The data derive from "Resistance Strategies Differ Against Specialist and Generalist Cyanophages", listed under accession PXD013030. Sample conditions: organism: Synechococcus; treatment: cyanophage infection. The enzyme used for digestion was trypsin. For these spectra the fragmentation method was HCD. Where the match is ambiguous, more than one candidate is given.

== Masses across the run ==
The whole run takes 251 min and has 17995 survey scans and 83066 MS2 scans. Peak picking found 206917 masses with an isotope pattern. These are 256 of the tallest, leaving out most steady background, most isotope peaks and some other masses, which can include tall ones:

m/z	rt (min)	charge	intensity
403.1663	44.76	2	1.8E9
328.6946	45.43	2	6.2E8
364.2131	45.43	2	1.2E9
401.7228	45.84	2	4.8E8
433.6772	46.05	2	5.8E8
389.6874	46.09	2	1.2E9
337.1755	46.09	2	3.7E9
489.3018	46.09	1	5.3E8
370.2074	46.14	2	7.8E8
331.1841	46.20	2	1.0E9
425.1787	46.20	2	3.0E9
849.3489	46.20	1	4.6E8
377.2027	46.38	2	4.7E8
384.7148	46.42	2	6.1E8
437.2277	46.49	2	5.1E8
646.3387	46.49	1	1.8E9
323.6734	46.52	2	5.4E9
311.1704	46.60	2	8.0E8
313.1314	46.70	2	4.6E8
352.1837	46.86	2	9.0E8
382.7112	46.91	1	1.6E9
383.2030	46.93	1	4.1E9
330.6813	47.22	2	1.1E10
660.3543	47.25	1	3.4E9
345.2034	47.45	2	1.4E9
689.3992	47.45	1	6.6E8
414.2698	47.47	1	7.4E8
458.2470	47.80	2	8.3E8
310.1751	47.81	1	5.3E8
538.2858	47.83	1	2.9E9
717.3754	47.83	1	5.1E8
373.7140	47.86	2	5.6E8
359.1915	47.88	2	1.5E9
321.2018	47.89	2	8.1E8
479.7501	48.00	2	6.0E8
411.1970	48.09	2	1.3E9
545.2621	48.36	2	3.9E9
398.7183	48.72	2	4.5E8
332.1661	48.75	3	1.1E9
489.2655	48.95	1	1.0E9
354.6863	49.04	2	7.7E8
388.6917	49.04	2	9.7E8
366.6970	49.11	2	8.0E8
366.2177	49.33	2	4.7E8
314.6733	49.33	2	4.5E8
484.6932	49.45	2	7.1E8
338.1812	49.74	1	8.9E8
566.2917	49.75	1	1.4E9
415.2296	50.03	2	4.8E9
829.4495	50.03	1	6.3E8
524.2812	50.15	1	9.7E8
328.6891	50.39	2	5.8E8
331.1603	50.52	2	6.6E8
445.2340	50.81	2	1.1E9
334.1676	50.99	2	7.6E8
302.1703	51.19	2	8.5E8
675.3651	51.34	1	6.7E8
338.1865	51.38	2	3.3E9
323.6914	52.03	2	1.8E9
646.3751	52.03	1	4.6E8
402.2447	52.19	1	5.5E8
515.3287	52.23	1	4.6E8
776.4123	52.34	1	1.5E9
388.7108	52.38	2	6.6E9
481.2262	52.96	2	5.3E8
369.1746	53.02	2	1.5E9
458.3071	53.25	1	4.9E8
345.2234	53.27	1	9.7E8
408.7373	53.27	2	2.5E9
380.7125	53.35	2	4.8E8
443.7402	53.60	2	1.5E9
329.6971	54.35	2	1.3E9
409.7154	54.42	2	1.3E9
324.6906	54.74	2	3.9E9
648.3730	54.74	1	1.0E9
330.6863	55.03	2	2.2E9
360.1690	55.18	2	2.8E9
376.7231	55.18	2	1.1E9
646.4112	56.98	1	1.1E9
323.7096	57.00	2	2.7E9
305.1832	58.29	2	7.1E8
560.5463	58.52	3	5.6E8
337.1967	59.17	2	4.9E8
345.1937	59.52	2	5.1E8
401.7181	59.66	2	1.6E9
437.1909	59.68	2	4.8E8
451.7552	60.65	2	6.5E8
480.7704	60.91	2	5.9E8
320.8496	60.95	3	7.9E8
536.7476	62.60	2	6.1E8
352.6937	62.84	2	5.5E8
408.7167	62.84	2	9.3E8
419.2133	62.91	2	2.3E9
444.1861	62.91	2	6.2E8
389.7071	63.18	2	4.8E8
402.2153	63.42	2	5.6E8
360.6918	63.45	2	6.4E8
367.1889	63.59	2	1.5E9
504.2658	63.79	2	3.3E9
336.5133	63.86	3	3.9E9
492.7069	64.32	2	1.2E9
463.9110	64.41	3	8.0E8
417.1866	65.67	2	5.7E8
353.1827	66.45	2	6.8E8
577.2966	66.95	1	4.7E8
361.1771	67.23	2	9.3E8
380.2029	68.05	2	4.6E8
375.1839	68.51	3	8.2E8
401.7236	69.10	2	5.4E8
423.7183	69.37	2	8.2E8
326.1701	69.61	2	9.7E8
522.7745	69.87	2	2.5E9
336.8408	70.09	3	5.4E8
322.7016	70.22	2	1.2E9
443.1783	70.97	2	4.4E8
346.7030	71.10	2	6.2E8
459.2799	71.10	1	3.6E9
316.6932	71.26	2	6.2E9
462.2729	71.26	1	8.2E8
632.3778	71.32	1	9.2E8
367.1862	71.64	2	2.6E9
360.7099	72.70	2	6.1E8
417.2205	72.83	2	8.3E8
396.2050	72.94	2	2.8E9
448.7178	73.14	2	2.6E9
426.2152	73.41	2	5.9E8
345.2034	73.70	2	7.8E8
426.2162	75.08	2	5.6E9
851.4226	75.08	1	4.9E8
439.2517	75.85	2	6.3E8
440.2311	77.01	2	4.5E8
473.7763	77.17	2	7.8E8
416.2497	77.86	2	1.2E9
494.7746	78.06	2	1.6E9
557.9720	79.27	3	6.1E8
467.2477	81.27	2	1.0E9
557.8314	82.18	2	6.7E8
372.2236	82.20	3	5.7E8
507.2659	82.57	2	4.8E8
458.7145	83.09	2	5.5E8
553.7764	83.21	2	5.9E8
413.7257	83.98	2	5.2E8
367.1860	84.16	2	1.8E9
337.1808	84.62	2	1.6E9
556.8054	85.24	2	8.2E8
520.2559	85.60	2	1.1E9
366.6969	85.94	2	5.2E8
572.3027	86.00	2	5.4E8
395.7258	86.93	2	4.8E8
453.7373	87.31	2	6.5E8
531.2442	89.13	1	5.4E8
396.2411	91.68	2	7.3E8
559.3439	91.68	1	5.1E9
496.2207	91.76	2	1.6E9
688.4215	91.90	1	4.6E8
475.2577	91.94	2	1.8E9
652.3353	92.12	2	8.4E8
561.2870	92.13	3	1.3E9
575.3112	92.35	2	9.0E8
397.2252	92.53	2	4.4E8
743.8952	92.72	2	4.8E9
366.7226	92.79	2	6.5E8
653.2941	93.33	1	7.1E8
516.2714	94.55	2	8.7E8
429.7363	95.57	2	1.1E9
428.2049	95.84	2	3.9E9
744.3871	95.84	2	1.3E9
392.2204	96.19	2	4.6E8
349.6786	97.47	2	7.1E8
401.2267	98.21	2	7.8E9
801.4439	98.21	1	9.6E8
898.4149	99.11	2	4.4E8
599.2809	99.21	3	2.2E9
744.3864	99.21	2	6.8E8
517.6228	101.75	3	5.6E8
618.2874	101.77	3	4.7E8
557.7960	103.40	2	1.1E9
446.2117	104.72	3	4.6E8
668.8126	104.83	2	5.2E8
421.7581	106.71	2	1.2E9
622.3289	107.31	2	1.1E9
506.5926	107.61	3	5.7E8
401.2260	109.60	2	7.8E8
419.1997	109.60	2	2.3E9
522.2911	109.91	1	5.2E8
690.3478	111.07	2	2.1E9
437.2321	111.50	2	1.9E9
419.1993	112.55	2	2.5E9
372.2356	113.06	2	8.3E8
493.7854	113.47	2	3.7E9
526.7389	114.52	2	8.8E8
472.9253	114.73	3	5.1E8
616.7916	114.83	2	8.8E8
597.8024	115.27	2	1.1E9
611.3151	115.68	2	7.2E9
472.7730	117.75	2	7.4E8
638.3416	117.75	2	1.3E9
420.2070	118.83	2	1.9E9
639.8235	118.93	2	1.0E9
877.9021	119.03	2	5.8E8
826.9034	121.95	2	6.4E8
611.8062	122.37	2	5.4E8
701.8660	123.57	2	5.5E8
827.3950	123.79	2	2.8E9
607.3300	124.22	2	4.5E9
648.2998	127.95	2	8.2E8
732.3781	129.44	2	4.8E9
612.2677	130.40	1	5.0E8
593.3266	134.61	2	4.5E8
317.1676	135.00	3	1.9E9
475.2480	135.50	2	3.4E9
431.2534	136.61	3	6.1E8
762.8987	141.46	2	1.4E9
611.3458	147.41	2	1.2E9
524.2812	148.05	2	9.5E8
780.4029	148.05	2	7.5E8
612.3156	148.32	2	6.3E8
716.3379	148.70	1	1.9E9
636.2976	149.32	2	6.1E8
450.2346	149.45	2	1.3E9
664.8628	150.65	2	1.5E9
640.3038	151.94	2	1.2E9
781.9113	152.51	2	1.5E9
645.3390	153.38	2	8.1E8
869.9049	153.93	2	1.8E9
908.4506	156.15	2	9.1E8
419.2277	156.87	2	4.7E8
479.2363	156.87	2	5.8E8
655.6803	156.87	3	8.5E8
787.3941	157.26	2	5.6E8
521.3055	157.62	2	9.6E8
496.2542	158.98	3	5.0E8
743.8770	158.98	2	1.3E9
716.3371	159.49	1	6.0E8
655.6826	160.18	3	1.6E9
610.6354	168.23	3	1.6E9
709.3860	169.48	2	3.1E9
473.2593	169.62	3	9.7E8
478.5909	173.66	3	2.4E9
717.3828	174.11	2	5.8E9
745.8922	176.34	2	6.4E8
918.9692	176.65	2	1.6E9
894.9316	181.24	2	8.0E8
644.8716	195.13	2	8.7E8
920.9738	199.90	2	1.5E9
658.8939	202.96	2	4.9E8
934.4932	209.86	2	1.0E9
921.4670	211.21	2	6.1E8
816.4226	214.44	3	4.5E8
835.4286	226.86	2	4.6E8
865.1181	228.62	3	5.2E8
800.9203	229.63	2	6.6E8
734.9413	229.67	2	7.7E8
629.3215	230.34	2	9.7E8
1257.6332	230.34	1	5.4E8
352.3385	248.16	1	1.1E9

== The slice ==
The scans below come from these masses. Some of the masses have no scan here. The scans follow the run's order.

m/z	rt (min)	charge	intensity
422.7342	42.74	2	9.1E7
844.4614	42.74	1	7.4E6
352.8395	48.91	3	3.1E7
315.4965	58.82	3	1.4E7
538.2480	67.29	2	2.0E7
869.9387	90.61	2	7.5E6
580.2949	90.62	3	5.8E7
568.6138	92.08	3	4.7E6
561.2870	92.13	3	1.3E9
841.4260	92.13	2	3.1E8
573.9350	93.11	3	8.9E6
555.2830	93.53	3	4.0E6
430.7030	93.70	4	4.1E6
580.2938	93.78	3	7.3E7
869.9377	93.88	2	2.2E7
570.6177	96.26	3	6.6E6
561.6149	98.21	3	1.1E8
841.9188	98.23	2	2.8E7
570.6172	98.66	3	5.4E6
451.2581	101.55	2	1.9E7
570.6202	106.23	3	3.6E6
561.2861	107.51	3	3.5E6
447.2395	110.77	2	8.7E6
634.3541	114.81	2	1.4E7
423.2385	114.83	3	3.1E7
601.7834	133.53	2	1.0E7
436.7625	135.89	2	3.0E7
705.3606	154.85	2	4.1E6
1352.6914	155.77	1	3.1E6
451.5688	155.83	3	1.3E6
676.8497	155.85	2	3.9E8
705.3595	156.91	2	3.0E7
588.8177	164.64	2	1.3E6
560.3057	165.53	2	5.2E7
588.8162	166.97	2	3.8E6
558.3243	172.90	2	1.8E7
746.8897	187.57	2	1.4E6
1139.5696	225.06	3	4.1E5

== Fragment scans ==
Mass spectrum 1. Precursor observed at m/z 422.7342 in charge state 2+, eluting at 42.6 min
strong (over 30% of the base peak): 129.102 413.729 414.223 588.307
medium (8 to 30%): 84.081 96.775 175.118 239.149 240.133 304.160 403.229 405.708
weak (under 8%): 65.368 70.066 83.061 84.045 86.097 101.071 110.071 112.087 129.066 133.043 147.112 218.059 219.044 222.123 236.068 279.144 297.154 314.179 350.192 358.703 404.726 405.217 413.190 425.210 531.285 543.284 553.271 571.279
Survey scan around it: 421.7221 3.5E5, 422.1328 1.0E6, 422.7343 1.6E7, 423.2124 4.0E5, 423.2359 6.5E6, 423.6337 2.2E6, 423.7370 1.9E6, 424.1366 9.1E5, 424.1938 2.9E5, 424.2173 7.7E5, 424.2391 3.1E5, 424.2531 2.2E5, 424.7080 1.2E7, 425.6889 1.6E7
Annotated peaks: 175.12: y1; 304.16: y2; 403.23: y3; 531.29: y4; 588.31: y5; 358.70: y6²⁺; 314.18: b3; 571.28: y5-NH3; 350.19: y6-NH3²⁺; 239.15: b2-H2O; 240.13: b2-NH3; 297.15: b3-NH3; 425.21: b4-NH3; 101.07: a1; 413.73: p-H2O²⁺; 414.22: p-NH3²⁺; 84.05: imm(E-H2O); 84.08: imm(K-NH3); 112.09: imm(R-NH3)
Call: QKGQVER, confident, 99%

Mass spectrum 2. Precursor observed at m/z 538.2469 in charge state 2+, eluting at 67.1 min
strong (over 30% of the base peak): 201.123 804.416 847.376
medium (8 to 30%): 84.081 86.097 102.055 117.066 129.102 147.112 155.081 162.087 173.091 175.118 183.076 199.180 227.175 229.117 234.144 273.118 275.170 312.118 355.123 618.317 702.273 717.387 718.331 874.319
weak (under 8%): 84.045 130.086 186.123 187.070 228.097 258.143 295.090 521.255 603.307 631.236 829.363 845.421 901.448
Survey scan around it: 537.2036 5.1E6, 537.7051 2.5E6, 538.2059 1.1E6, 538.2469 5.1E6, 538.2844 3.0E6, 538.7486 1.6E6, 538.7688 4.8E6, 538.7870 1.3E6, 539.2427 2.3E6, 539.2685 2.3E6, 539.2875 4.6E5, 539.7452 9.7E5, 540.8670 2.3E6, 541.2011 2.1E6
Annotated peaks: 147.11: y1; 275.17: y2; 603.31: y5; 718.33: y6; 847.38: y7; 229.12: b2; 129.10: y1-H2O; 130.09: y1-NH3; 258.14: y2-NH3; 829.36: y7-H2O; 201.12: a2; 84.05: imm(E-H2O); 84.08: imm(K-NH3); 86.10: imm(L/I); 102.06: imm(E)
Call: DLEDNDVQK, confident, 99%

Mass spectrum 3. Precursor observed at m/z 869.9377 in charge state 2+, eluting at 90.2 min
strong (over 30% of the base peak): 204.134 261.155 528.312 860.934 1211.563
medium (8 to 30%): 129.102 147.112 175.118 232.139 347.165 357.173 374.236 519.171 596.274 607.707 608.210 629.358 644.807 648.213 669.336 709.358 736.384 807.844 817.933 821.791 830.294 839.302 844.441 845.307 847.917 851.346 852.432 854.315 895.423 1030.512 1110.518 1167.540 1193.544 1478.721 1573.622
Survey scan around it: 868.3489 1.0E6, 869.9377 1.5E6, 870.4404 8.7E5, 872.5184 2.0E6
Annotated peaks: 147.11: y1; 204.13: y2; 261.16: y3; 374.24: y4; 528.31: y6; 629.36: y7; 844.44: y9; 1030.51: y11; 669.34: y13²⁺; 596.27: b6; 709.36: b7; 895.42: b9; 1110.52: b11; 1211.56: b12; 1478.72: b15; 129.10: y1-H2O; 1193.54: b12-H2O; 860.93: p-H2O²⁺
Call: ASATAH(+57.02)IGETNTPGLGGK, likely, 80% / (+57.02)-ASATAHIGETNTPGLGGK, unlikely, 10%

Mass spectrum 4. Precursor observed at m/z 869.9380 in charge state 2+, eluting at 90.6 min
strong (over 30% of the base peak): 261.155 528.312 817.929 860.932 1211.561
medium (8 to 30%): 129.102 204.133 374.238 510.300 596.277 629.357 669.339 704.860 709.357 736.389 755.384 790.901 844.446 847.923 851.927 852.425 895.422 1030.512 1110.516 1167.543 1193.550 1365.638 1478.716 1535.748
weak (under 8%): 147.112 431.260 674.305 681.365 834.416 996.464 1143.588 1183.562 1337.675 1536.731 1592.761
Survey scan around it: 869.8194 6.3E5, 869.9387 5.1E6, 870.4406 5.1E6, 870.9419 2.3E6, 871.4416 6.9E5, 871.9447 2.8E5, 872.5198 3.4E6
Annotated peaks: 147.11: y1; 204.13: y2; 261.16: y3; 374.24: y4; 431.26: y5; 528.31: y6; 629.36: y7; 844.45: y9; 1030.51: y11; 1143.59: y12; 1337.68: y13; 669.34: y13²⁺; 704.86: y14²⁺; 755.38: y15²⁺; 790.90: y16²⁺; 834.42: y17²⁺; 596.28: b6; 709.36: b7; 895.42: b9; 996.46: b10; 1110.52: b11; 1211.56: b12; 1365.64: b14; 1478.72: b15; 1535.75: b16; 1592.76: b17; 129.10: y1-H2O; 1193.55: b12-H2O; 681.37: a7; 1183.56: a12; 860.93: p-H2O²⁺
Call: ASATAH(+57.02)IGETNTPGLGGK, probable, 90%

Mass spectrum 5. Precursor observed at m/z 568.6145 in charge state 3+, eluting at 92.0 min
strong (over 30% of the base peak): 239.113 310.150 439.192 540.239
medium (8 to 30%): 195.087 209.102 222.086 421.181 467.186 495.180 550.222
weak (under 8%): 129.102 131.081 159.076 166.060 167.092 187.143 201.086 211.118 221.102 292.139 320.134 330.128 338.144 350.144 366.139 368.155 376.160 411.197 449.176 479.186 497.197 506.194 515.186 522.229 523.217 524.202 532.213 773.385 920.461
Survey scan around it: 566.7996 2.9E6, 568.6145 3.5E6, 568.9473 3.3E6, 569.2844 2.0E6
Annotated peaks: no ion series assigned
Call: no peptide assigned

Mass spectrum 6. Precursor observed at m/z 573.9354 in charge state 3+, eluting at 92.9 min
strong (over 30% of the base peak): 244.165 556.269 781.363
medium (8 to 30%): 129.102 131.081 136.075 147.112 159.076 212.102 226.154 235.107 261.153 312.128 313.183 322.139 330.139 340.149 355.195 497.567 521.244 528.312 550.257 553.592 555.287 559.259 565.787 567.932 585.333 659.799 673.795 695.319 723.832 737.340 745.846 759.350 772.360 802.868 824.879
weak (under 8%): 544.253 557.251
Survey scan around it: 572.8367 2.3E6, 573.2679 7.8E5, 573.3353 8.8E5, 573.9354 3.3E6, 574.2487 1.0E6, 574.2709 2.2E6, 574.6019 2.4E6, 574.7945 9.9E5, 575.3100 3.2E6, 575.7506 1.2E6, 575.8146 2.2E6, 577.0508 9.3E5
Relative to scan 4, the neutral mass is about 19.08 Da lighter. Shared peaks include scan 4's y1, y3 and y6. Shifted by that mass, divided by the ion's charge: that scan's y13²⁺ to 659.80, y14²⁺ to 695.32, y15²⁺ to 745.85, y16²⁺ to 781.36, y17²⁺ to 824.88.
Annotated peaks: 147.11: y1; 261.15: y3; 131.08: y3²⁺; 528.31: y6; 659.80: y13²⁺; 695.32: y14²⁺; 745.85: y15²⁺; 497.57: y15³⁺; 781.36: y16²⁺; 824.88: y17²⁺; 550.26: y17³⁺; 159.08: b2; 129.10: y1-H2O; 737.34: y15-NH3²⁺; 772.36: y16-H2O²⁺; 212.10: b3-H2O; 521.24: b6-H2O; 567.93: p-H2O³⁺
Call: ASATAHIGETNTPGLGGK with a calcium ion in place of two protons (+37.947 Da); the site is not settled, probable, 90%

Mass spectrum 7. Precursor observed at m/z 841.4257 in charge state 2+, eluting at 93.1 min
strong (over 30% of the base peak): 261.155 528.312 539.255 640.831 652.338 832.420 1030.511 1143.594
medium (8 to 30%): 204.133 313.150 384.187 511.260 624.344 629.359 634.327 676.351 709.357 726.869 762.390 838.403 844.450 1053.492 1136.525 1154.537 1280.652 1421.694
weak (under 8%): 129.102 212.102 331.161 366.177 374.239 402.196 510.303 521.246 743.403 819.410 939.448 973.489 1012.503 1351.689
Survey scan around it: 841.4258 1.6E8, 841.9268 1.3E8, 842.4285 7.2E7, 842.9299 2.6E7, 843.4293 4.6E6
Relative to scan 4, this peptide measures about 57.02 Da lighter. Shared peaks include scan 4's y2, y3, y4, y6, y7, y9, y11 and y12. Moved by the same mass: that scan's b6 to 539.26, b7 to 652.34, b9 to 838.40, b10 to 939.45, b11 to 1053.49.
Annotated peaks: 204.13: y2; 261.16: y3; 374.24: y4; 528.31: y6; 629.36: y7; 743.40: y8; 844.45: y9; 973.49: y10; 1030.51: y11; 1143.59: y12; 1280.65: y13; 640.83: y13²⁺; 1351.69: y14; 676.35: y14²⁺; 726.87: y15²⁺; 762.39: y16²⁺; 331.16: b4; 402.20: b5; 539.26: b6; 652.34: b7; 709.36: b8; 838.40: b9; 939.45: b10; 1053.49: b11; 1154.54: b12; 1421.69: b15; 129.10: y1-H2O; 1012.50: y11-H2O; 212.10: b3-H2O; 313.15: b4-H2O; 384.19: b5-H2O; 521.25: b6-H2O; 634.33: b7-H2O; 1136.53: b12-H2O; 511.26: a6; 624.34: a7; 832.42: p-H2O²⁺
Call: ASATAHIGETNTPGLGGK, confident, 99%

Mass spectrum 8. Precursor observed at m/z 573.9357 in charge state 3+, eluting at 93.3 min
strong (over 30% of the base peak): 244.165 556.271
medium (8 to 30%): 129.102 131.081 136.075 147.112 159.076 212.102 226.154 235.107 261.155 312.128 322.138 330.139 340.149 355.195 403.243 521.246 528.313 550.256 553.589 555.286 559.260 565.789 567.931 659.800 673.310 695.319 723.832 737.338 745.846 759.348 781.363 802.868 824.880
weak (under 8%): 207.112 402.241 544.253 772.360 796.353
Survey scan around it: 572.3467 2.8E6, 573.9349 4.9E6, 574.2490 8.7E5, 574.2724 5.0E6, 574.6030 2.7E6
Annotated peaks: 147.11: y1; 261.16: y3; 131.08: y3²⁺; 528.31: y6; 659.80: y13²⁺; 695.32: y14²⁺; 745.85: y15²⁺; 781.36: y16²⁺; 824.88: y17²⁺; 550.26: y17³⁺; 159.08: b2; 129.10: y1-H2O; 737.34: y15-NH3²⁺; 772.36: y16-H2O²⁺; 212.10: b3-H2O; 521.25: b6-H2O; 567.93: p-H2O³⁺
Call: ASATAHIGETNTPGLGGK + a calcium ion in place of two protons (+37.947 Da) (site open), possible, 40%

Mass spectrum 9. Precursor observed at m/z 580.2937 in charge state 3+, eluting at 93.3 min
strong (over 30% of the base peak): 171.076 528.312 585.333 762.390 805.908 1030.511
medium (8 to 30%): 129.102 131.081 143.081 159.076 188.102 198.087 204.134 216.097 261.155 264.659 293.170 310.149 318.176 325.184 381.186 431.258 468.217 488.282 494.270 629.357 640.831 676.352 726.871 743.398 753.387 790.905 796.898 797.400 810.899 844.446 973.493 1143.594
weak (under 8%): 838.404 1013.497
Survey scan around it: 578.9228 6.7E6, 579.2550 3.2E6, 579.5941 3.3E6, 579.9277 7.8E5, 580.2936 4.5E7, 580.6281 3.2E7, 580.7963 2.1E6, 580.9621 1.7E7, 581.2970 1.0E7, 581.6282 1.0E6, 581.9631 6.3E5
The same neutral mass as scan 4, in a different charge state, but 3 min later. A modification may sit on another residue here, which would move the fragments between the two sites. Recurring here: that scan's y2, y3, y5, y6, y7, y9, y11 and y12.
Annotated peaks: 204.13: y2; 261.16: y3; 131.08: y3²⁺; 431.26: y5; 528.31: y6; 264.66: y6²⁺; 629.36: y7; 743.40: y8; 844.45: y9; 973.49: y10; 1030.51: y11; 1143.59: y12; 640.83: y13²⁺; 676.35: y14²⁺; 726.87: y15²⁺; 762.39: y16²⁺; 805.91: y17²⁺; 216.10: b2; 129.10: y1-H2O; 753.39: y16-H2O²⁺; 797.40: y17-NH3²⁺; 198.09: b2-H2O; 188.10: a2; 159.08: int. SA; 310.15: int. TAH; 325.18: int. PGLG; 381.19: int. ATAH
Call: (+57.02)-ASATAHIGETNTPGLGGK, likely, 80%

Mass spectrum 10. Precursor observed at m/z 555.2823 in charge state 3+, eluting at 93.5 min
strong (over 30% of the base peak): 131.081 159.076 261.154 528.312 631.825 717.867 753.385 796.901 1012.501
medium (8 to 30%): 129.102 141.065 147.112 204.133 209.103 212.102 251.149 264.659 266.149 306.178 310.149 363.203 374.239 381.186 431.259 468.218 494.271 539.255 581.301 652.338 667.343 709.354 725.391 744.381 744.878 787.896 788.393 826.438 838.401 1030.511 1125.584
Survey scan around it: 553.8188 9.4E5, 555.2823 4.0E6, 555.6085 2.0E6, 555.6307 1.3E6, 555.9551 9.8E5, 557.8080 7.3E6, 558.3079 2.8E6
Compared with scan 7, the neutral mass is about 18.01 Da lighter. The peaks in common include scan 7's b6, b7, b8, b9, y2, y3, y4 and y6. Shifted by that mass, divided by the ion's charge: that scan's y8 to 725.39, y9 to 826.44, y11 to 1012.50, y12 to 1125.58, y13²⁺ to 631.83.
Annotated peaks: 147.11: y1; 204.13: y2; 261.15: y3; 131.08: y3²⁺; 374.24: y4; 431.26: y5; 528.31: y6; 264.66: y6²⁺; 306.18: y7²⁺; 725.39: y8; 826.44: y9; 1012.50: y11; 1125.58: y12; 631.83: y13²⁺; 667.34: y14²⁺; 717.87: y15²⁺; 753.39: y16²⁺; 796.90: y17²⁺; 159.08: b2; 539.26: b6; 652.34: b7; 709.35: b8; 838.40: b9; 129.10: y1-H2O; 744.38: y16-H2O²⁺; 744.88: y16-NH3²⁺; 787.90: y17-H2O²⁺; 788.39: y17-NH3²⁺; 141.07: b2-H2O; 212.10: b3-H2O; 209.10: int. AH; 251.15: int. HI; 310.15: int. TAH; 381.19: int. ATAH
Call: ASATAHIGETNT(-18.01)PGLGGK, probable, 85%

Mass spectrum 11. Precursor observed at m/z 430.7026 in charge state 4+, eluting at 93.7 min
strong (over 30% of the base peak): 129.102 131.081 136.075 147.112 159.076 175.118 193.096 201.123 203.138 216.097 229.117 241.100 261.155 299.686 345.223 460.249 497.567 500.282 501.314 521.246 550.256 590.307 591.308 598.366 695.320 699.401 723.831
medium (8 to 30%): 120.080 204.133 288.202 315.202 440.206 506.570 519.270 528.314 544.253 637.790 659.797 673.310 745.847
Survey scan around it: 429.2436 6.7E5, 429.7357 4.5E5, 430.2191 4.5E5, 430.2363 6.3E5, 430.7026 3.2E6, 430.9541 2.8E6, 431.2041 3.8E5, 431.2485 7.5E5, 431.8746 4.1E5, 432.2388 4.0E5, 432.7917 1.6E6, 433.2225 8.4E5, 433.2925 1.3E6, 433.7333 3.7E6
The same neutral mass as scan 6, at another charge. Shared peaks include scan 6's y1, y3, y3²⁺, y6, y14²⁺, y15²⁺, y15³⁺ and y17³⁺.
Annotated peaks: 147.11: y1; 204.13: y2; 261.16: y3; 131.08: y3²⁺; 528.31: y6; 440.21: y13³⁺; 695.32: y14²⁺; 745.85: y15²⁺; 497.57: y15³⁺; 521.25: y16³⁺; 550.26: y17³⁺; 159.08: b2; 129.10: y1-H2O
Call: ASATAHIGETNTPGLGGK plus a calcium ion in place of two protons (+37.947 Da), site not determined, probable, 90%

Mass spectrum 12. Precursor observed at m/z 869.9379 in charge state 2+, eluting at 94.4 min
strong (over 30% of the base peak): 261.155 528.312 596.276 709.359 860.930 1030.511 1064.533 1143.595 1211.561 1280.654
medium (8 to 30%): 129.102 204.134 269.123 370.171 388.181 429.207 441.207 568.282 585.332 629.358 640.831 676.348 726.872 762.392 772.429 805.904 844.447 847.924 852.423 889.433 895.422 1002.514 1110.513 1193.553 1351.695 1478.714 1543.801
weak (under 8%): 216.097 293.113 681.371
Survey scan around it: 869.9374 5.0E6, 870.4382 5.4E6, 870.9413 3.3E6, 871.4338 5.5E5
The same precursor as scan 4, but 4 min later. A modification may sit on another residue here, which would move the fragments between the two sites. Shared peaks include that scan's b15, y2, y3, y6, y7, y9, y11 and y12.
Annotated peaks: 204.13: y2; 261.16: y3; 528.31: y6; 629.36: y7; 844.45: y9; 1030.51: y11; 1143.60: y12; 1280.65: y13; 640.83: y13²⁺; 1351.70: y14; 676.35: y14²⁺; 726.87: y15²⁺; 762.39: y16²⁺; 805.90: y17²⁺; 216.10: b2; 388.18: b4; 596.28: b6; 709.36: b7; 895.42: b9; 1110.51: b11; 1211.56: b12; 1478.71: b15; 129.10: y1-H2O; 269.12: b3-H2O; 370.17: b4-H2O; 441.21: b5-H2O; 1193.55: b12-H2O; 568.28: a6; 860.93: p-H2O²⁺
Call: (+57.02)-ASATAHIGETNTPGLGGK, likely, 70%

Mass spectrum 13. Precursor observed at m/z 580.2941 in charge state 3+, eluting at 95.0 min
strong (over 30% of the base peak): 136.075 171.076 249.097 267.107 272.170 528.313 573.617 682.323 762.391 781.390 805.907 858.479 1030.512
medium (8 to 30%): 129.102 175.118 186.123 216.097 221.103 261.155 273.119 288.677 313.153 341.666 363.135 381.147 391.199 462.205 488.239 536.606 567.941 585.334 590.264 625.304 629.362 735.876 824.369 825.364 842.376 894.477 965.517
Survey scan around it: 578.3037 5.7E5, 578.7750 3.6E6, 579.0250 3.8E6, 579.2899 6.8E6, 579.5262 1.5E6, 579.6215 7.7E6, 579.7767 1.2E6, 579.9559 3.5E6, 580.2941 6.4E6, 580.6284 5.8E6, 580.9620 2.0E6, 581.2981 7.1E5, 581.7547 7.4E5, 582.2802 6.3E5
Annotated peaks: 261.16: y3; 528.31: y6; 629.36: y7; 1030.51: y11; 762.39: y16²⁺; 805.91: y17²⁺; 216.10: b2; 129.10: y1-H2O; 186.12: y2-H2O
Call: (+57.02)-ASATAHIGETNTPGLGGK, unlikely, 30%

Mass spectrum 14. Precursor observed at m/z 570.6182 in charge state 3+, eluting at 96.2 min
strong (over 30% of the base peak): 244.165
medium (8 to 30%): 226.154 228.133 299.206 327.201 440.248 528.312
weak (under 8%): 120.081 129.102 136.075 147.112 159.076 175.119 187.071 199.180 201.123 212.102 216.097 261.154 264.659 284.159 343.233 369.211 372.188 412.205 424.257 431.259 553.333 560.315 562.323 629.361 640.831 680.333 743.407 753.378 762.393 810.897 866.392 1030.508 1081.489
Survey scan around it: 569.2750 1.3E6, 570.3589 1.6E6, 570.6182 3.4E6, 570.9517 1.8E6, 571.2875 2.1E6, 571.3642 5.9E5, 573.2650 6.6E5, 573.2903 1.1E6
Annotated peaks: 147.11: y1; 261.15: y3; 431.26: y5; 528.31: y6; 264.66: y6²⁺; 629.36: y7; 743.41: y8; 1030.51: y11; 640.83: y13²⁺; 762.39: y16²⁺; 187.07: b2; 680.33: b7; 866.39: b9; 1081.49: b11; 129.10: y1-H2O; 753.38: y16-H2O²⁺; 810.90: y17-H2O²⁺; 159.08: a2; 228.13: int. GLG; 369.21: int. TPGL
Call: AS(+27.99)ATAHIGETNTPGLGGK, unlikely, 35% / (+27.99)-ASATAHIGETNTPGLGGK, unlikely, 30% / ASAT(+27.99)AHIGETNTPGLGGK, unlikely, 20%

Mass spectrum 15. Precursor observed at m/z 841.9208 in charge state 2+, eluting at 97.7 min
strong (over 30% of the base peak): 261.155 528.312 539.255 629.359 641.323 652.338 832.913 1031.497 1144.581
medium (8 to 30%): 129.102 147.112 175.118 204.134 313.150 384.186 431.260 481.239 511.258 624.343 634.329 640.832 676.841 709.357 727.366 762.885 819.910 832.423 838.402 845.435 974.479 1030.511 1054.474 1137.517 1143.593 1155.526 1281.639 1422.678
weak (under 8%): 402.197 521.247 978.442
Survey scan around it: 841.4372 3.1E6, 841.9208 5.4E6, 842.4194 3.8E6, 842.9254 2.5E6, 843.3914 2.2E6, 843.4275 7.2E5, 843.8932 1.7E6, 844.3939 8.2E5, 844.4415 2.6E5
Against scan 7, the neutral mass is about 0.99 Da heavier. Recurring here: that scan's b6, b7, b8, b9, y2, y3, y6 and y7. Shifted by that mass: scan 7's b11 to 1054.47, b12 to 1155.53, b15 to 1422.68, y9 to 845.44, y10 to 974.48.
Annotated peaks: 147.11: y1; 204.13: y2; 261.16: y3; 431.26: y5; 528.31: y6; 629.36: y7; 845.44: y9; 974.48: y10; 1031.50: y11; 1144.58: y12; 1281.64: y13; 641.32: y13²⁺; 676.84: y14²⁺; 727.37: y15²⁺; 762.89: y16²⁺; 402.20: b5; 539.26: b6; 652.34: b7; 709.36: b8; 838.40: b9; 1054.47: b11; 1155.53: b12; 1422.68: b15; 129.10: y1-H2O; 313.15: b4-H2O; 384.19: b5-H2O; 521.25: b6-H2O; 634.33: b7-H2O; 1137.52: b12-H2O; 511.26: a6; 624.34: a7; 832.91: p-H2O²⁺
Call: ASATAHIGETN(+0.98)TPGLGGK, confident, 98%

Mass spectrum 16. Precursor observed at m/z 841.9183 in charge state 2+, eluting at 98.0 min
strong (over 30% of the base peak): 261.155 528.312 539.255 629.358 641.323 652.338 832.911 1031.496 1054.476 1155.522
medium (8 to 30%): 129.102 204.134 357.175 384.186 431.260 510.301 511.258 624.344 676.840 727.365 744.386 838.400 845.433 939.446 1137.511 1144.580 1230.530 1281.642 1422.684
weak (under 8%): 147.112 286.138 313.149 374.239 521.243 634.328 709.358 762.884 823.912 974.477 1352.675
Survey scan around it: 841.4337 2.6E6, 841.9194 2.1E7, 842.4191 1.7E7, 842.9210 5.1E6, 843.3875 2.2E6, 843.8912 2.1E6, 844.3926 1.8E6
The same precursor as scan 15 and at about the same time. Shared peaks include scan 15's y10, y11, y12, y13, y13²⁺, y14²⁺, y15²⁺ and y16²⁺.
Annotated peaks: 147.11: y1; 204.13: y2; 261.16: y3; 374.24: y4; 431.26: y5; 528.31: y6; 629.36: y7; 744.39: y8; 845.43: y9; 974.48: y10; 1031.50: y11; 1144.58: y12; 1281.64: y13; 641.32: y13²⁺; 1352.68: y14; 676.84: y14²⁺; 727.37: y15²⁺; 762.88: y16²⁺; 539.26: b6; 652.34: b7; 709.36: b8; 838.40: b9; 939.45: b10; 1054.48: b11; 1155.52: b12; 1422.68: b15; 129.10: y1-H2O; 313.15: b4-H2O; 384.19: b5-H2O; 521.24: b6-H2O; 634.33: b7-H2O; 1137.51: b12-H2O; 511.26: a6; 624.34: a7; 832.91: p-H2O²⁺
Call: ASATAHIGETN(+0.98)TPGLGGK, confident, 99%

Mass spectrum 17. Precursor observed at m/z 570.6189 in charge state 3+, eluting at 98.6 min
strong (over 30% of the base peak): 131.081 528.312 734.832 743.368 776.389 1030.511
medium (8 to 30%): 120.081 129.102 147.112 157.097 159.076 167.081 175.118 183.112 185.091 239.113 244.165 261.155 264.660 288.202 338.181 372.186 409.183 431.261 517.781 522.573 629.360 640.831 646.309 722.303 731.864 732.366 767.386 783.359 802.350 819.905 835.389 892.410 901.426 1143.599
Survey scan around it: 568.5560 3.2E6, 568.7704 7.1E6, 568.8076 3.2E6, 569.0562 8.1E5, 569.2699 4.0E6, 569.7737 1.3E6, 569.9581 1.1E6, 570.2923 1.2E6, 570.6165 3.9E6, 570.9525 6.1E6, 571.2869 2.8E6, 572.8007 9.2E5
Relative to scan 7, this peptide measures about 28.00 Da heavier. The peaks in common include that scan's y3, y6, y7, y11, y12 and y13²⁺. Moved by the same mass, divided by the ion's charge: scan 7's y16²⁺ to 776.39.
Annotated peaks: 147.11: y1; 261.16: y3; 131.08: y3²⁺; 431.26: y5; 528.31: y6; 264.66: y6²⁺; 629.36: y7; 1030.51: y11; 1143.60: y12; 640.83: y13²⁺; 776.39: y16²⁺; 819.91: y17²⁺; 159.08: b2; 129.10: y1-H2O; 731.86: y15-H2O²⁺; 767.39: y16-H2O²⁺; 409.18: int. AT(+27.99)AH; 732.37: y15-H2O²⁺ M+1
Call: ASAT(+27.99)AHIGETNTPGLGGK, probable, 85%

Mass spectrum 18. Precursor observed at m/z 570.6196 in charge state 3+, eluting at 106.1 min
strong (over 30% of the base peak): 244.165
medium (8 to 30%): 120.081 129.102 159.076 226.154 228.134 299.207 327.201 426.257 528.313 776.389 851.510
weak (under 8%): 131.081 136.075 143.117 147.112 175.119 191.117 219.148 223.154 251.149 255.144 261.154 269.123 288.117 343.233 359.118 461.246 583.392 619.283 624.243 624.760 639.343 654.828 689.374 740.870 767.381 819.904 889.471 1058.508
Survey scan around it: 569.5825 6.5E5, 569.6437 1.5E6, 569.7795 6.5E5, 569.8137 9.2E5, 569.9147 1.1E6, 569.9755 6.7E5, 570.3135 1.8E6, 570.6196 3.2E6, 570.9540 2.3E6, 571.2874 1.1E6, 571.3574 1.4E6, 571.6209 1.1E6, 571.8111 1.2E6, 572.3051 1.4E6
Annotated peaks: 147.11: y1; 261.15: y3; 131.08: y3²⁺; 528.31: y6; 1058.51: y11; 654.83: y13²⁺; 740.87: y15²⁺; 776.39: y16²⁺; 819.90: y17²⁺; 159.08: b2; 129.10: y1-H2O; 639.34: y7-H2O; 767.38: y16-H2O²⁺; 228.13: int. GLG; 288.12: int. GET
Call: ASATAHIGETNT(+27.99)PGLGGK, unlikely, 30% / ASATAHIGET(+27.99)NTPGLGGK, unlikely, 10%

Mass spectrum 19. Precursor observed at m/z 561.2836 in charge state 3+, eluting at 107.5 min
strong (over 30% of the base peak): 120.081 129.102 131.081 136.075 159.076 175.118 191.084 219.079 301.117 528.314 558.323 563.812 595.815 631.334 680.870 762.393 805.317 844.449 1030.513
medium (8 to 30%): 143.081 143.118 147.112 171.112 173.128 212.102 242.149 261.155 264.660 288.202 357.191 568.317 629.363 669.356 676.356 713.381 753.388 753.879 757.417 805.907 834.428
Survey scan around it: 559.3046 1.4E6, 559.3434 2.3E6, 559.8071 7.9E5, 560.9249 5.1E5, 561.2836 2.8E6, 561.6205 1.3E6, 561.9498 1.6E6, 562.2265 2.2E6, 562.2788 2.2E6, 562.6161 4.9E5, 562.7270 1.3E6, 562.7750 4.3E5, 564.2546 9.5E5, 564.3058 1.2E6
Same neutral mass as scan 7, at another charge, but 14 min later. The peaks in common include scan 7's y3, y6, y7, y9, y11, y14²⁺ and y16²⁺.
Annotated peaks: 147.11: y1; 261.16: y3; 131.08: y3²⁺; 528.31: y6; 264.66: y6²⁺; 629.36: y7; 844.45: y9; 1030.51: y11; 676.36: y14²⁺; 762.39: y16²⁺; 805.91: y17²⁺; 159.08: b2; 129.10: y1-H2O; 753.39: y16-H2O²⁺; 753.88: y16-NH3²⁺; 212.10: b3-H2O
Call: ASATAHIGETNTPGLGGK, probable, 90%

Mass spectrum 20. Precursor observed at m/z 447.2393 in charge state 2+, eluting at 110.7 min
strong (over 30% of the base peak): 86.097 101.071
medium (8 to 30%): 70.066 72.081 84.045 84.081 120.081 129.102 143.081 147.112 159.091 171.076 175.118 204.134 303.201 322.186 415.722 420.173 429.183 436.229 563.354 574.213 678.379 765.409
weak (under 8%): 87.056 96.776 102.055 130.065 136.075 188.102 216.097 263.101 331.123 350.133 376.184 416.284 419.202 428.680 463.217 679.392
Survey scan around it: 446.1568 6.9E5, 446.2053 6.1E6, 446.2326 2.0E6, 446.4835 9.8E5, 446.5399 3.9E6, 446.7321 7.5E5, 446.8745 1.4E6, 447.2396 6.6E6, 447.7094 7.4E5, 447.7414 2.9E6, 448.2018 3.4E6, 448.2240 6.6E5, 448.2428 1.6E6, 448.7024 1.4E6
Annotated peaks: 147.11: y1; 204.13: y2; 303.20: y3; 416.28: y4; 563.35: y5; 678.38: y6; 765.41: y7; 216.10: b2; 331.12: b3; 129.10: y1-H2O; 101.07: a1; 188.10: a2; 263.10: int. DF; 350.13: int. SDF; 376.18: int. DFL; 463.22: int. SDFL; 72.08: imm(V); 84.08: imm(K-NH3); 86.10: imm(L/I); 120.08: imm(F)
Call: (+57.02)-ASDFLVGK, probable, 85%

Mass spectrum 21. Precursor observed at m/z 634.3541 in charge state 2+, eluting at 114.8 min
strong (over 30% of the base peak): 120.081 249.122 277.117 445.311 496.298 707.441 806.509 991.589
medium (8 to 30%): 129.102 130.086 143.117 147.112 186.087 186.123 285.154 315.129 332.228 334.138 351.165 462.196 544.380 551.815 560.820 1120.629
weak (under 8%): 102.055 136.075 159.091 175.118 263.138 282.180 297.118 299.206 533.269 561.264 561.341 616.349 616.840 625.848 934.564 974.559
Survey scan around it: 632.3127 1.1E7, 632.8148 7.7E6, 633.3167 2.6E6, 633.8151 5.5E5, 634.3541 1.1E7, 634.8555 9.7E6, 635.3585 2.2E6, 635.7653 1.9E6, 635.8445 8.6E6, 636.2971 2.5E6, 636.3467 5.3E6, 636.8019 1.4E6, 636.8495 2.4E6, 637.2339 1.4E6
Annotated peaks: 147.11: y1; 332.23: y2; 445.31: y3; 544.38: y4; 707.44: y5; 806.51: y6; 934.56: y7; 991.59: y8; 496.30: y8²⁺; 1120.63: y9; 560.82: y9²⁺; 277.12: b2; 334.14: b3; 462.20: b4; 561.26: b5; 129.10: y1-H2O; 130.09: y1-NH3; 974.56: y8-NH3; 551.82: y9-H2O²⁺; 249.12: a2; 533.27: a5; 186.09: int. GQ; 263.14: int. VY; 285.15: int. GQV; 297.12: int. EGQ-H2O; 299.21: int. LK(+57.02); 315.13: int. EGQ; 561.34: int. YVLK(+57.02); 102.06: imm(E); 120.08: imm(F); 136.08: imm(Y)
Call: FEGQVYVLK(+57.02)K, probable, 90%

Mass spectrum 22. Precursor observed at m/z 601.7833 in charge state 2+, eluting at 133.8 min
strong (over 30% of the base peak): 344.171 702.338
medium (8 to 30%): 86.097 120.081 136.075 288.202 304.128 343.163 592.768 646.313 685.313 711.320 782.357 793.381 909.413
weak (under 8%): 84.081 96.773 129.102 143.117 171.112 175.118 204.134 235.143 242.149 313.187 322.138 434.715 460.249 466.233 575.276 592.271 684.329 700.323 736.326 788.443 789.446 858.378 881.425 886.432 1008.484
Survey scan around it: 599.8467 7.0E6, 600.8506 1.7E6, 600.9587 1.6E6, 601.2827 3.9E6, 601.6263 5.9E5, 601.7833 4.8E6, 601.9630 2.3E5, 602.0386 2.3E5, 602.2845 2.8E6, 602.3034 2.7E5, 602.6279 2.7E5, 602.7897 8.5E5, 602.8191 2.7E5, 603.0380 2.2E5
Annotated peaks: 175.12: y1; 711.32: y6; 782.36: y7; 881.43: y8; 322.14: b3; 304.13: b3-H2O; 120.08: imm(F); 136.08: imm(Y)
Call: GTYVAGFSNMR, probable, 85%

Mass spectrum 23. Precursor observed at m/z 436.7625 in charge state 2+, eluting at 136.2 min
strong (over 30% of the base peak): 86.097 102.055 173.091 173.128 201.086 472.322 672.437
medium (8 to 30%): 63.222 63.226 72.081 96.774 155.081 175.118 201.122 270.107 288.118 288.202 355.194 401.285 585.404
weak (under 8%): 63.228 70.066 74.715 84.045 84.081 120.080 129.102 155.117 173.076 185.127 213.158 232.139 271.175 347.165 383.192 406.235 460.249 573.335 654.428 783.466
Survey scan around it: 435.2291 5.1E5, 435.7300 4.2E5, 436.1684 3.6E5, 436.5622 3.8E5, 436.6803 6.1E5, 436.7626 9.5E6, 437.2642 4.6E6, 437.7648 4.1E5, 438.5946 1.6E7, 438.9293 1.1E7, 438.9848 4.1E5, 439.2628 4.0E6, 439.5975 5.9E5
Annotated peaks: 175.12: y1; 288.20: y2; 401.29: y3; 472.32: y4; 585.40: y5; 672.44: y6; 201.09: b2; 288.12: b3; 271.18: y2-NH3; 654.43: y6-H2O; 783.47: y7-H2O; 270.11: b3-H2O; 383.19: b4-H2O; 173.09: a2; 173.13: int. SL-CO; 185.13: int. LA; 201.12: int. SL; 84.05: imm(E-H2O); 86.10: imm(L/I); 102.06: imm(E)
Call: AESLALLR, confident, 99%

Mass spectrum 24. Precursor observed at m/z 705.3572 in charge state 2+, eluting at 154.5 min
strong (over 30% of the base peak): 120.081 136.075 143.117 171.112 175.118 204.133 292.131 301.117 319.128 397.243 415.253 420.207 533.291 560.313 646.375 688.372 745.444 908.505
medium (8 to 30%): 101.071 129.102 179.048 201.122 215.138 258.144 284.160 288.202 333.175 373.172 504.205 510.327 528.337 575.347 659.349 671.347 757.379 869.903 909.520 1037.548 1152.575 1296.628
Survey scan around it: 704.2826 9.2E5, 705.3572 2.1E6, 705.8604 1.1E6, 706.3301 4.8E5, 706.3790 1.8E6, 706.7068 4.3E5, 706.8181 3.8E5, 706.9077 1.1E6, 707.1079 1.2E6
Annotated peaks: 204.13: y1; 333.18: y2; 420.21: y3; 533.29: y4; 646.38: y5; 745.44: y6; 908.51: y7; 1037.55: y8; 1152.58: y9; 1296.63: y11; 171.11: b2; 258.14: b3; 373.17: b4; 143.12: a2; 201.12: int. LS; 136.08: imm(Y)
Call: LGSDEYVLLSEK(+57.02), possible, 45% / LGSDEYVLLSE(+57.02)K, unlikely, 30%

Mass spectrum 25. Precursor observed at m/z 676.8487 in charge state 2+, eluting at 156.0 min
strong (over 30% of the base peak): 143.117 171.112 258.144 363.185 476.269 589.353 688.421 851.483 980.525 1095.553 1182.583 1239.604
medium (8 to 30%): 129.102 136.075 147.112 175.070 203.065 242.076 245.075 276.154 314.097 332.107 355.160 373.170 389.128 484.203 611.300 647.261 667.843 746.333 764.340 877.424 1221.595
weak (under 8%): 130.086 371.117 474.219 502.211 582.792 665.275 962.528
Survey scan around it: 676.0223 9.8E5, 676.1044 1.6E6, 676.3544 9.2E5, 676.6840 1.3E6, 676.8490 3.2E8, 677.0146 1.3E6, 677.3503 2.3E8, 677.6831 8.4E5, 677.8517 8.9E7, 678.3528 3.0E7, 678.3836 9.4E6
Annotated peaks: 147.11: y1; 276.15: y2; 363.19: y3; 476.27: y4; 589.35: y5; 688.42: y6; 851.48: y7; 980.53: y8; 1095.55: y9; 1182.58: y10; 1239.60: y11; 171.11: b2; 258.14: b3; 373.17: b4; 502.21: b5; 665.28: b6; 764.34: b7; 877.42: b8; 129.10: y1-H2O; 130.09: y1-NH3; 582.79: y10-H2O²⁺; 1221.60: y11-H2O; 611.30: y11-H2O²⁺; 355.16: b4-H2O; 484.20: b5-H2O; 647.26: b6-H2O; 746.33: b7-H2O; 143.12: a2; 474.22: a5; 667.84: p-H2O²⁺; 175.07: int. SD-CO; 203.07: int. SD; 245.08: int. DE; 314.10: int. SDE-H2O; 332.11: int. SDE; 389.13: int. GSDE; 136.08: imm(Y)
Call: LGSDEYVLLSEK, confident, 99%

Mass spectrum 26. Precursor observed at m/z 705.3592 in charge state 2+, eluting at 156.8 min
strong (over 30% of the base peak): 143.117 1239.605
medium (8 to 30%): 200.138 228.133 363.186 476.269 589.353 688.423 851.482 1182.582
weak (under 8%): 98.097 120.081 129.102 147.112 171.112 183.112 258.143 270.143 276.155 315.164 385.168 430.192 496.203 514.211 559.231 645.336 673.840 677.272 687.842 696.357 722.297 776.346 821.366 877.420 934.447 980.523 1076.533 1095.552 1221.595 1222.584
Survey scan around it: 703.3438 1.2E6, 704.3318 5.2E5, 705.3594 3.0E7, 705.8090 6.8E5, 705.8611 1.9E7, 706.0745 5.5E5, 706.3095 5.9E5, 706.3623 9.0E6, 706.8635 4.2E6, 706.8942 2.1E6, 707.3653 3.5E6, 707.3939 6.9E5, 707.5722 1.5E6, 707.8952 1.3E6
Compared with scan 25, this peptide measures about 57.02 Da heavier. Recurring here: scan 25's y4, y5, y6, y7, y8, y9, y10 and y11. Moved by the same mass: scan 25's b2 to 228.13, b3 to 315.16, b4 to 430.19, b5 to 559.23, b6 to 722.30.
Annotated peaks: 147.11: y1; 276.16: y2; 363.19: y3; 476.27: y4; 589.35: y5; 688.42: y6; 851.48: y7; 980.52: y8; 1095.55: y9; 1182.58: y10; 1239.61: y11; 171.11: b1; 228.13: b2; 315.16: b3; 430.19: b4; 559.23: b5; 722.30: b6; 821.37: b7; 934.45: b8; 129.10: y1-H2O; 258.14: y2-H2O; 1221.60: y11-H2O; 1222.58: y11-NH3; 143.12: a1; 200.14: a2; 696.36: p-H2O²⁺
Call: (+57.02)-LGSDEYVLLSEK, likely, 70%

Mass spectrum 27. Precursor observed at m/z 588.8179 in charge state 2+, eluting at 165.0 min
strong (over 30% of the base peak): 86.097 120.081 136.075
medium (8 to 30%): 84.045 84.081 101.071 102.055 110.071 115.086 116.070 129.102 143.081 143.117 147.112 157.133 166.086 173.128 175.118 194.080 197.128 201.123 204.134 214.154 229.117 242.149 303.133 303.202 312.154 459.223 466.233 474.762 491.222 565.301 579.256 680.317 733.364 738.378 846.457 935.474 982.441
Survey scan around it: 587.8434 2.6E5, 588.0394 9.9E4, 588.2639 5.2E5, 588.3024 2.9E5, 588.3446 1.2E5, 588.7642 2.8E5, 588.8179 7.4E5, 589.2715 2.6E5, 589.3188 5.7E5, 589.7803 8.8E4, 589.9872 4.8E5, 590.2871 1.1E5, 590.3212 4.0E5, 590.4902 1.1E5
Annotated peaks: 204.13: y1; 303.20: y2; 565.30: y4; 935.47: y7; 143.08: b2; 242.15: b3; 115.09: a2; 214.15: a3; 84.05: imm(E-H2O); 86.10: imm(L/I); 101.07: imm(Q); 102.06: imm(E); 120.08: imm(F)
Call: AAVEQLFDVK(+57.02), unlikely, 25% / AAVEQLFD(+57.02)VK, unlikely, 5%

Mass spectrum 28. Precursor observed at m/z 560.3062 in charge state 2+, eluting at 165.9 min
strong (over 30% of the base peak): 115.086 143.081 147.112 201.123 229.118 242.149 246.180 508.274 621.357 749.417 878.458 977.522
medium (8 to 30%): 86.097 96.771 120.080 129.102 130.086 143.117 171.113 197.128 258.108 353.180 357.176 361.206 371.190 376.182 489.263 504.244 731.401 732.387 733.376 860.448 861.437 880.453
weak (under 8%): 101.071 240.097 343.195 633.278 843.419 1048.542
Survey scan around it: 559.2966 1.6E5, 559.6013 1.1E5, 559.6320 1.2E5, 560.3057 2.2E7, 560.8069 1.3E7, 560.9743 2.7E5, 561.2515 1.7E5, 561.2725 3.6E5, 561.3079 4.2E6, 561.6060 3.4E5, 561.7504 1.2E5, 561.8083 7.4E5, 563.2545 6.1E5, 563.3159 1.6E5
Annotated peaks: 147.11: y1; 246.18: y2; 361.21: y3; 508.27: y4; 621.36: y5; 749.42: y6; 878.46: y7; 977.52: y8; 489.26: y8²⁺; 143.08: b2; 242.15: b3; 371.19: b4; 129.10: y1-H2O; 130.09: y1-NH3; 343.20: y3-H2O; 731.40: y6-H2O; 732.39: y6-NH3; 860.45: y7-H2O; 861.44: y7-NH3; 353.18: b4-H2O; 115.09: a2; 143.12: int. AV-CO; 171.11: int. AV; 201.12: int. VE-CO; 229.12: int. VE; 240.10: int. EQ-H2O; 258.11: int. EQ; 357.18: int. VEQ; 376.18: int. LFD; 504.24: int. QLFD; 86.10: imm(L/I); 101.07: imm(Q); 120.08: imm(F)
Call: AAVEQLFDVK, confident, 99%

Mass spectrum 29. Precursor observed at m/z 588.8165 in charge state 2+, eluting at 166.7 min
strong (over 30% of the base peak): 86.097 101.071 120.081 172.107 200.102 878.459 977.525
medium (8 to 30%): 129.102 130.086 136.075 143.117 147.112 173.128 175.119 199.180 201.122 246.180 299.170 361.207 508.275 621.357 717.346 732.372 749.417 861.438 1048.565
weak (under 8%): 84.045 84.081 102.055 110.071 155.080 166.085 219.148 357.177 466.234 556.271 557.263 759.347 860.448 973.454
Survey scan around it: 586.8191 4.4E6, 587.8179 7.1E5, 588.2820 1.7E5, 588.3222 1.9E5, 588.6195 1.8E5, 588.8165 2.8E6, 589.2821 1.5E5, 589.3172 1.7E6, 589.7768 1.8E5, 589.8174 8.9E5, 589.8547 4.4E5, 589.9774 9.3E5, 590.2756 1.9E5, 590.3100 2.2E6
Compared with scan 28, this peptide measures about 57.02 Da heavier. Recurring here: scan 28's y1, y2, y3, y4, y5, y6, y7 and y8. Moved by the same mass: scan 28's b2 to 200.10, b3 to 299.17.
Annotated peaks: 147.11: y1; 246.18: y2; 361.21: y3; 508.28: y4; 621.36: y5; 749.42: y6; 878.46: y7; 977.53: y8; 1048.57: y9; 200.10: b2; 299.17: b3; 556.27: b5; 129.10: y1-H2O; 130.09: y1-NH3; 860.45: y7-H2O; 861.44: y7-NH3; 101.07: a1; 172.11: a2; 357.18: int. VEQ; 84.05: imm(E-H2O); 84.08: imm(K-NH3); 86.10: imm(L/I); 102.06: imm(E); 120.08: imm(F)
Call: (+57.02)-AAVEQLFDVK, probable, 85%

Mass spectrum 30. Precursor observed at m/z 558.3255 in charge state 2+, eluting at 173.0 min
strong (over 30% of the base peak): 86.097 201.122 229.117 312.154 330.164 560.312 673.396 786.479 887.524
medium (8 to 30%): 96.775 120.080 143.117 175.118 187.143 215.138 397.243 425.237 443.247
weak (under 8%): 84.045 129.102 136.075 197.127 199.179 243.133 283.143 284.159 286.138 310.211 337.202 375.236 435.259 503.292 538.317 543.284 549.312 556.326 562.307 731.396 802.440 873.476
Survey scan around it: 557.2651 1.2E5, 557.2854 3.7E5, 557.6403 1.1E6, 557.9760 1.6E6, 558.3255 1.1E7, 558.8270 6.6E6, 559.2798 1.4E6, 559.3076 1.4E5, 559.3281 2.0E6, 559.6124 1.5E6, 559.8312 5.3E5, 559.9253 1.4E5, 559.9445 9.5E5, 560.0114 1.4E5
Annotated peaks: 175.12: y1; 375.24: y3; 503.29: y4; 560.31: y5; 673.40: y6; 337.20: y6²⁺; 786.48: y7; 887.52: y8; 229.12: b2; 330.16: b3; 443.25: b4; 556.33: b5; 543.28: y5-NH3; 435.26: y8-H2O²⁺; 312.15: b3-H2O; 425.24: b4-H2O; 538.32: b5-H2O; 201.12: a2; 549.31: p-H2O²⁺; 187.14: int. LT-CO; 197.13: int. LT-H2O; 215.14: int. LT; 84.05: imm(Q-NH3); 86.10: imm(L/I)
Call: DLTLLGQTVR, confident, 99%

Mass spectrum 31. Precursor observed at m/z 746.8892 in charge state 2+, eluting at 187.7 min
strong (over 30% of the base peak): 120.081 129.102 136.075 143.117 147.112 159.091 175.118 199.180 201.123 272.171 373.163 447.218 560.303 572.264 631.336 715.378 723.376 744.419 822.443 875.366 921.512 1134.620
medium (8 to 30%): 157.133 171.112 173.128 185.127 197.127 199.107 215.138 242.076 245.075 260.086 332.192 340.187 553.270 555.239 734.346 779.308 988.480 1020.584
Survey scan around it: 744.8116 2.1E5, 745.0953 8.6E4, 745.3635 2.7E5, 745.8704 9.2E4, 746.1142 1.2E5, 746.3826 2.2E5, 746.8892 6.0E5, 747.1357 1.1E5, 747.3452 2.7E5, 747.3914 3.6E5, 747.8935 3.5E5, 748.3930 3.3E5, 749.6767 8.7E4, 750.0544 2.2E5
Annotated peaks: 175.12: y1; 553.27: y5; 723.38: y7; 822.44: y8; 921.51: y9; 1020.58: y10; 1134.62: y11; 260.09: b3; 572.26: b6; 242.08: b3-H2O; 555.24: b6-NH3; 136.08: imm(Y)
Call: DSGVNVVVGLYAGSR, confident, 99%

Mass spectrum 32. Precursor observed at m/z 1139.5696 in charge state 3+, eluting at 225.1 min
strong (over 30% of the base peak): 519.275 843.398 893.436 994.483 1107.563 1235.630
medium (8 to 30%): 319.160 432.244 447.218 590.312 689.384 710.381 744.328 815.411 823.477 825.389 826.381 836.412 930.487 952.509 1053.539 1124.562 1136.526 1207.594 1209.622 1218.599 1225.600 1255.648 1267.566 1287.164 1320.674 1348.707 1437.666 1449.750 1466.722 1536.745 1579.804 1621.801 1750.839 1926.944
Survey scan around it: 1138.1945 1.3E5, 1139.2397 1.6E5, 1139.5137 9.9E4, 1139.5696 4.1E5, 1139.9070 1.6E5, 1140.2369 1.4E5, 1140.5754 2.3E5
Annotated peaks: 319.16: y3; 432.24: y4; 519.28: y5; 590.31: y6; 689.38: y7; 836.41: y8; 893.44: y9; 447.22: y9²⁺; 994.48: y10; 1107.56: y11; 1235.63: y12; 1348.71: y13; 1449.75: y14; 1621.80: y16; 1750.84: y17; 1287.16: y25²⁺; 744.33: b7; 843.40: b8; 1053.54: b10; 1209.62: b12; 930.49: y10-CH4SO; 1218.60: y12-NH3; 825.39: b8-H2O; 826.38: b8-NH3
Call: VLEGGC(+57.02)QVPIGVNTQIEGDTIQLTGM(+15.99)VASLDGK at M+1, probable, 85% / VLEGGC(+57.02)QVPIGVN(+0.98)TQIEGDTIQLTGM(+15.99)VASLDGK, unlikely, 10%

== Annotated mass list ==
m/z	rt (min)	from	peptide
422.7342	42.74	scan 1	QKGQVER
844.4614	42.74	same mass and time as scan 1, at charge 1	QKGQVER
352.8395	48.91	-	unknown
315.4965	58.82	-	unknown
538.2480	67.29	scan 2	DLEDNDVQK
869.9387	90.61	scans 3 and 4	ASATAH(+57.02)IGETNTPGLGGK
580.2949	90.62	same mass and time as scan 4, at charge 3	ASATAH(+57.02)IGETNTPGLGGK
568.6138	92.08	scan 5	unknown
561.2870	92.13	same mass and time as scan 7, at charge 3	ASATAHIGETNTPGLGGK
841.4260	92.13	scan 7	ASATAHIGETNTPGLGGK
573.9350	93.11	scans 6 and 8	ASATAHIGETNTPGLGGK with a calcium ion in place of two protons (+37.947 Da) (unlocalised)
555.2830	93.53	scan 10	ASATAHIGETNT(-18.01)PGLGGK
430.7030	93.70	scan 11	ASATAHIGETNTPGLGGK with a calcium ion in place of two protons (+37.947 Da); the site is not settled
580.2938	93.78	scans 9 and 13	(+57.02)-ASATAHIGETNTPGLGGK (uncertain)
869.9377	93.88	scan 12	(+57.02)-ASATAHIGETNTPGLGGK (uncertain)
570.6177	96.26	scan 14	AS(+27.99)ATAHIGETNTPGLGGK (site uncertain)
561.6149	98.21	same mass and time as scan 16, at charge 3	ASATAHIGETN(+0.98)TPGLGGK
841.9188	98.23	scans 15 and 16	ASATAHIGETN(+0.98)TPGLGGK
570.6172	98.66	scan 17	ASAT(+27.99)AHIGETNTPGLGGK
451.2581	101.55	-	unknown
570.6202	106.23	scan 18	ASATAHIGETNT(+27.99)PGLGGK (only a guess)
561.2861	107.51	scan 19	ASATAHIGETNTPGLGGK
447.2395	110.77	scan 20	(+57.02)-ASDFLVGK
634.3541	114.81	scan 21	FEGQVYVLK(+57.02)K
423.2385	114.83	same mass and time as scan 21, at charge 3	FEGQVYVLK(+57.02)K
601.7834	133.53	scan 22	GTYVAGFSNMR
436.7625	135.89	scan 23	AESLALLR
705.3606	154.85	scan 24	LGSDEYVLLSEK(+57.02) (only a guess)
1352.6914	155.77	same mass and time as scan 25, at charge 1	LGSDEYVLLSEK
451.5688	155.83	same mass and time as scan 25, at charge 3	LGSDEYVLLSEK
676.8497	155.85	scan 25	LGSDEYVLLSEK
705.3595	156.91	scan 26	(+57.02)-LGSDEYVLLSEK (uncertain)
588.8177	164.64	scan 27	AAVEQLFDVK(+57.02) (only a guess)
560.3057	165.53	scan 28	AAVEQLFDVK
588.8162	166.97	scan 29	(+57.02)-AAVEQLFDVK
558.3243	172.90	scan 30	DLTLLGQTVR
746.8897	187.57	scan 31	DSGVNVVVGLYAGSR
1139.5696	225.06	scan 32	VLEGGC(+57.02)QVPIGVNTQIEGDTIQLTGM(+15.99)VASLDGK at M+1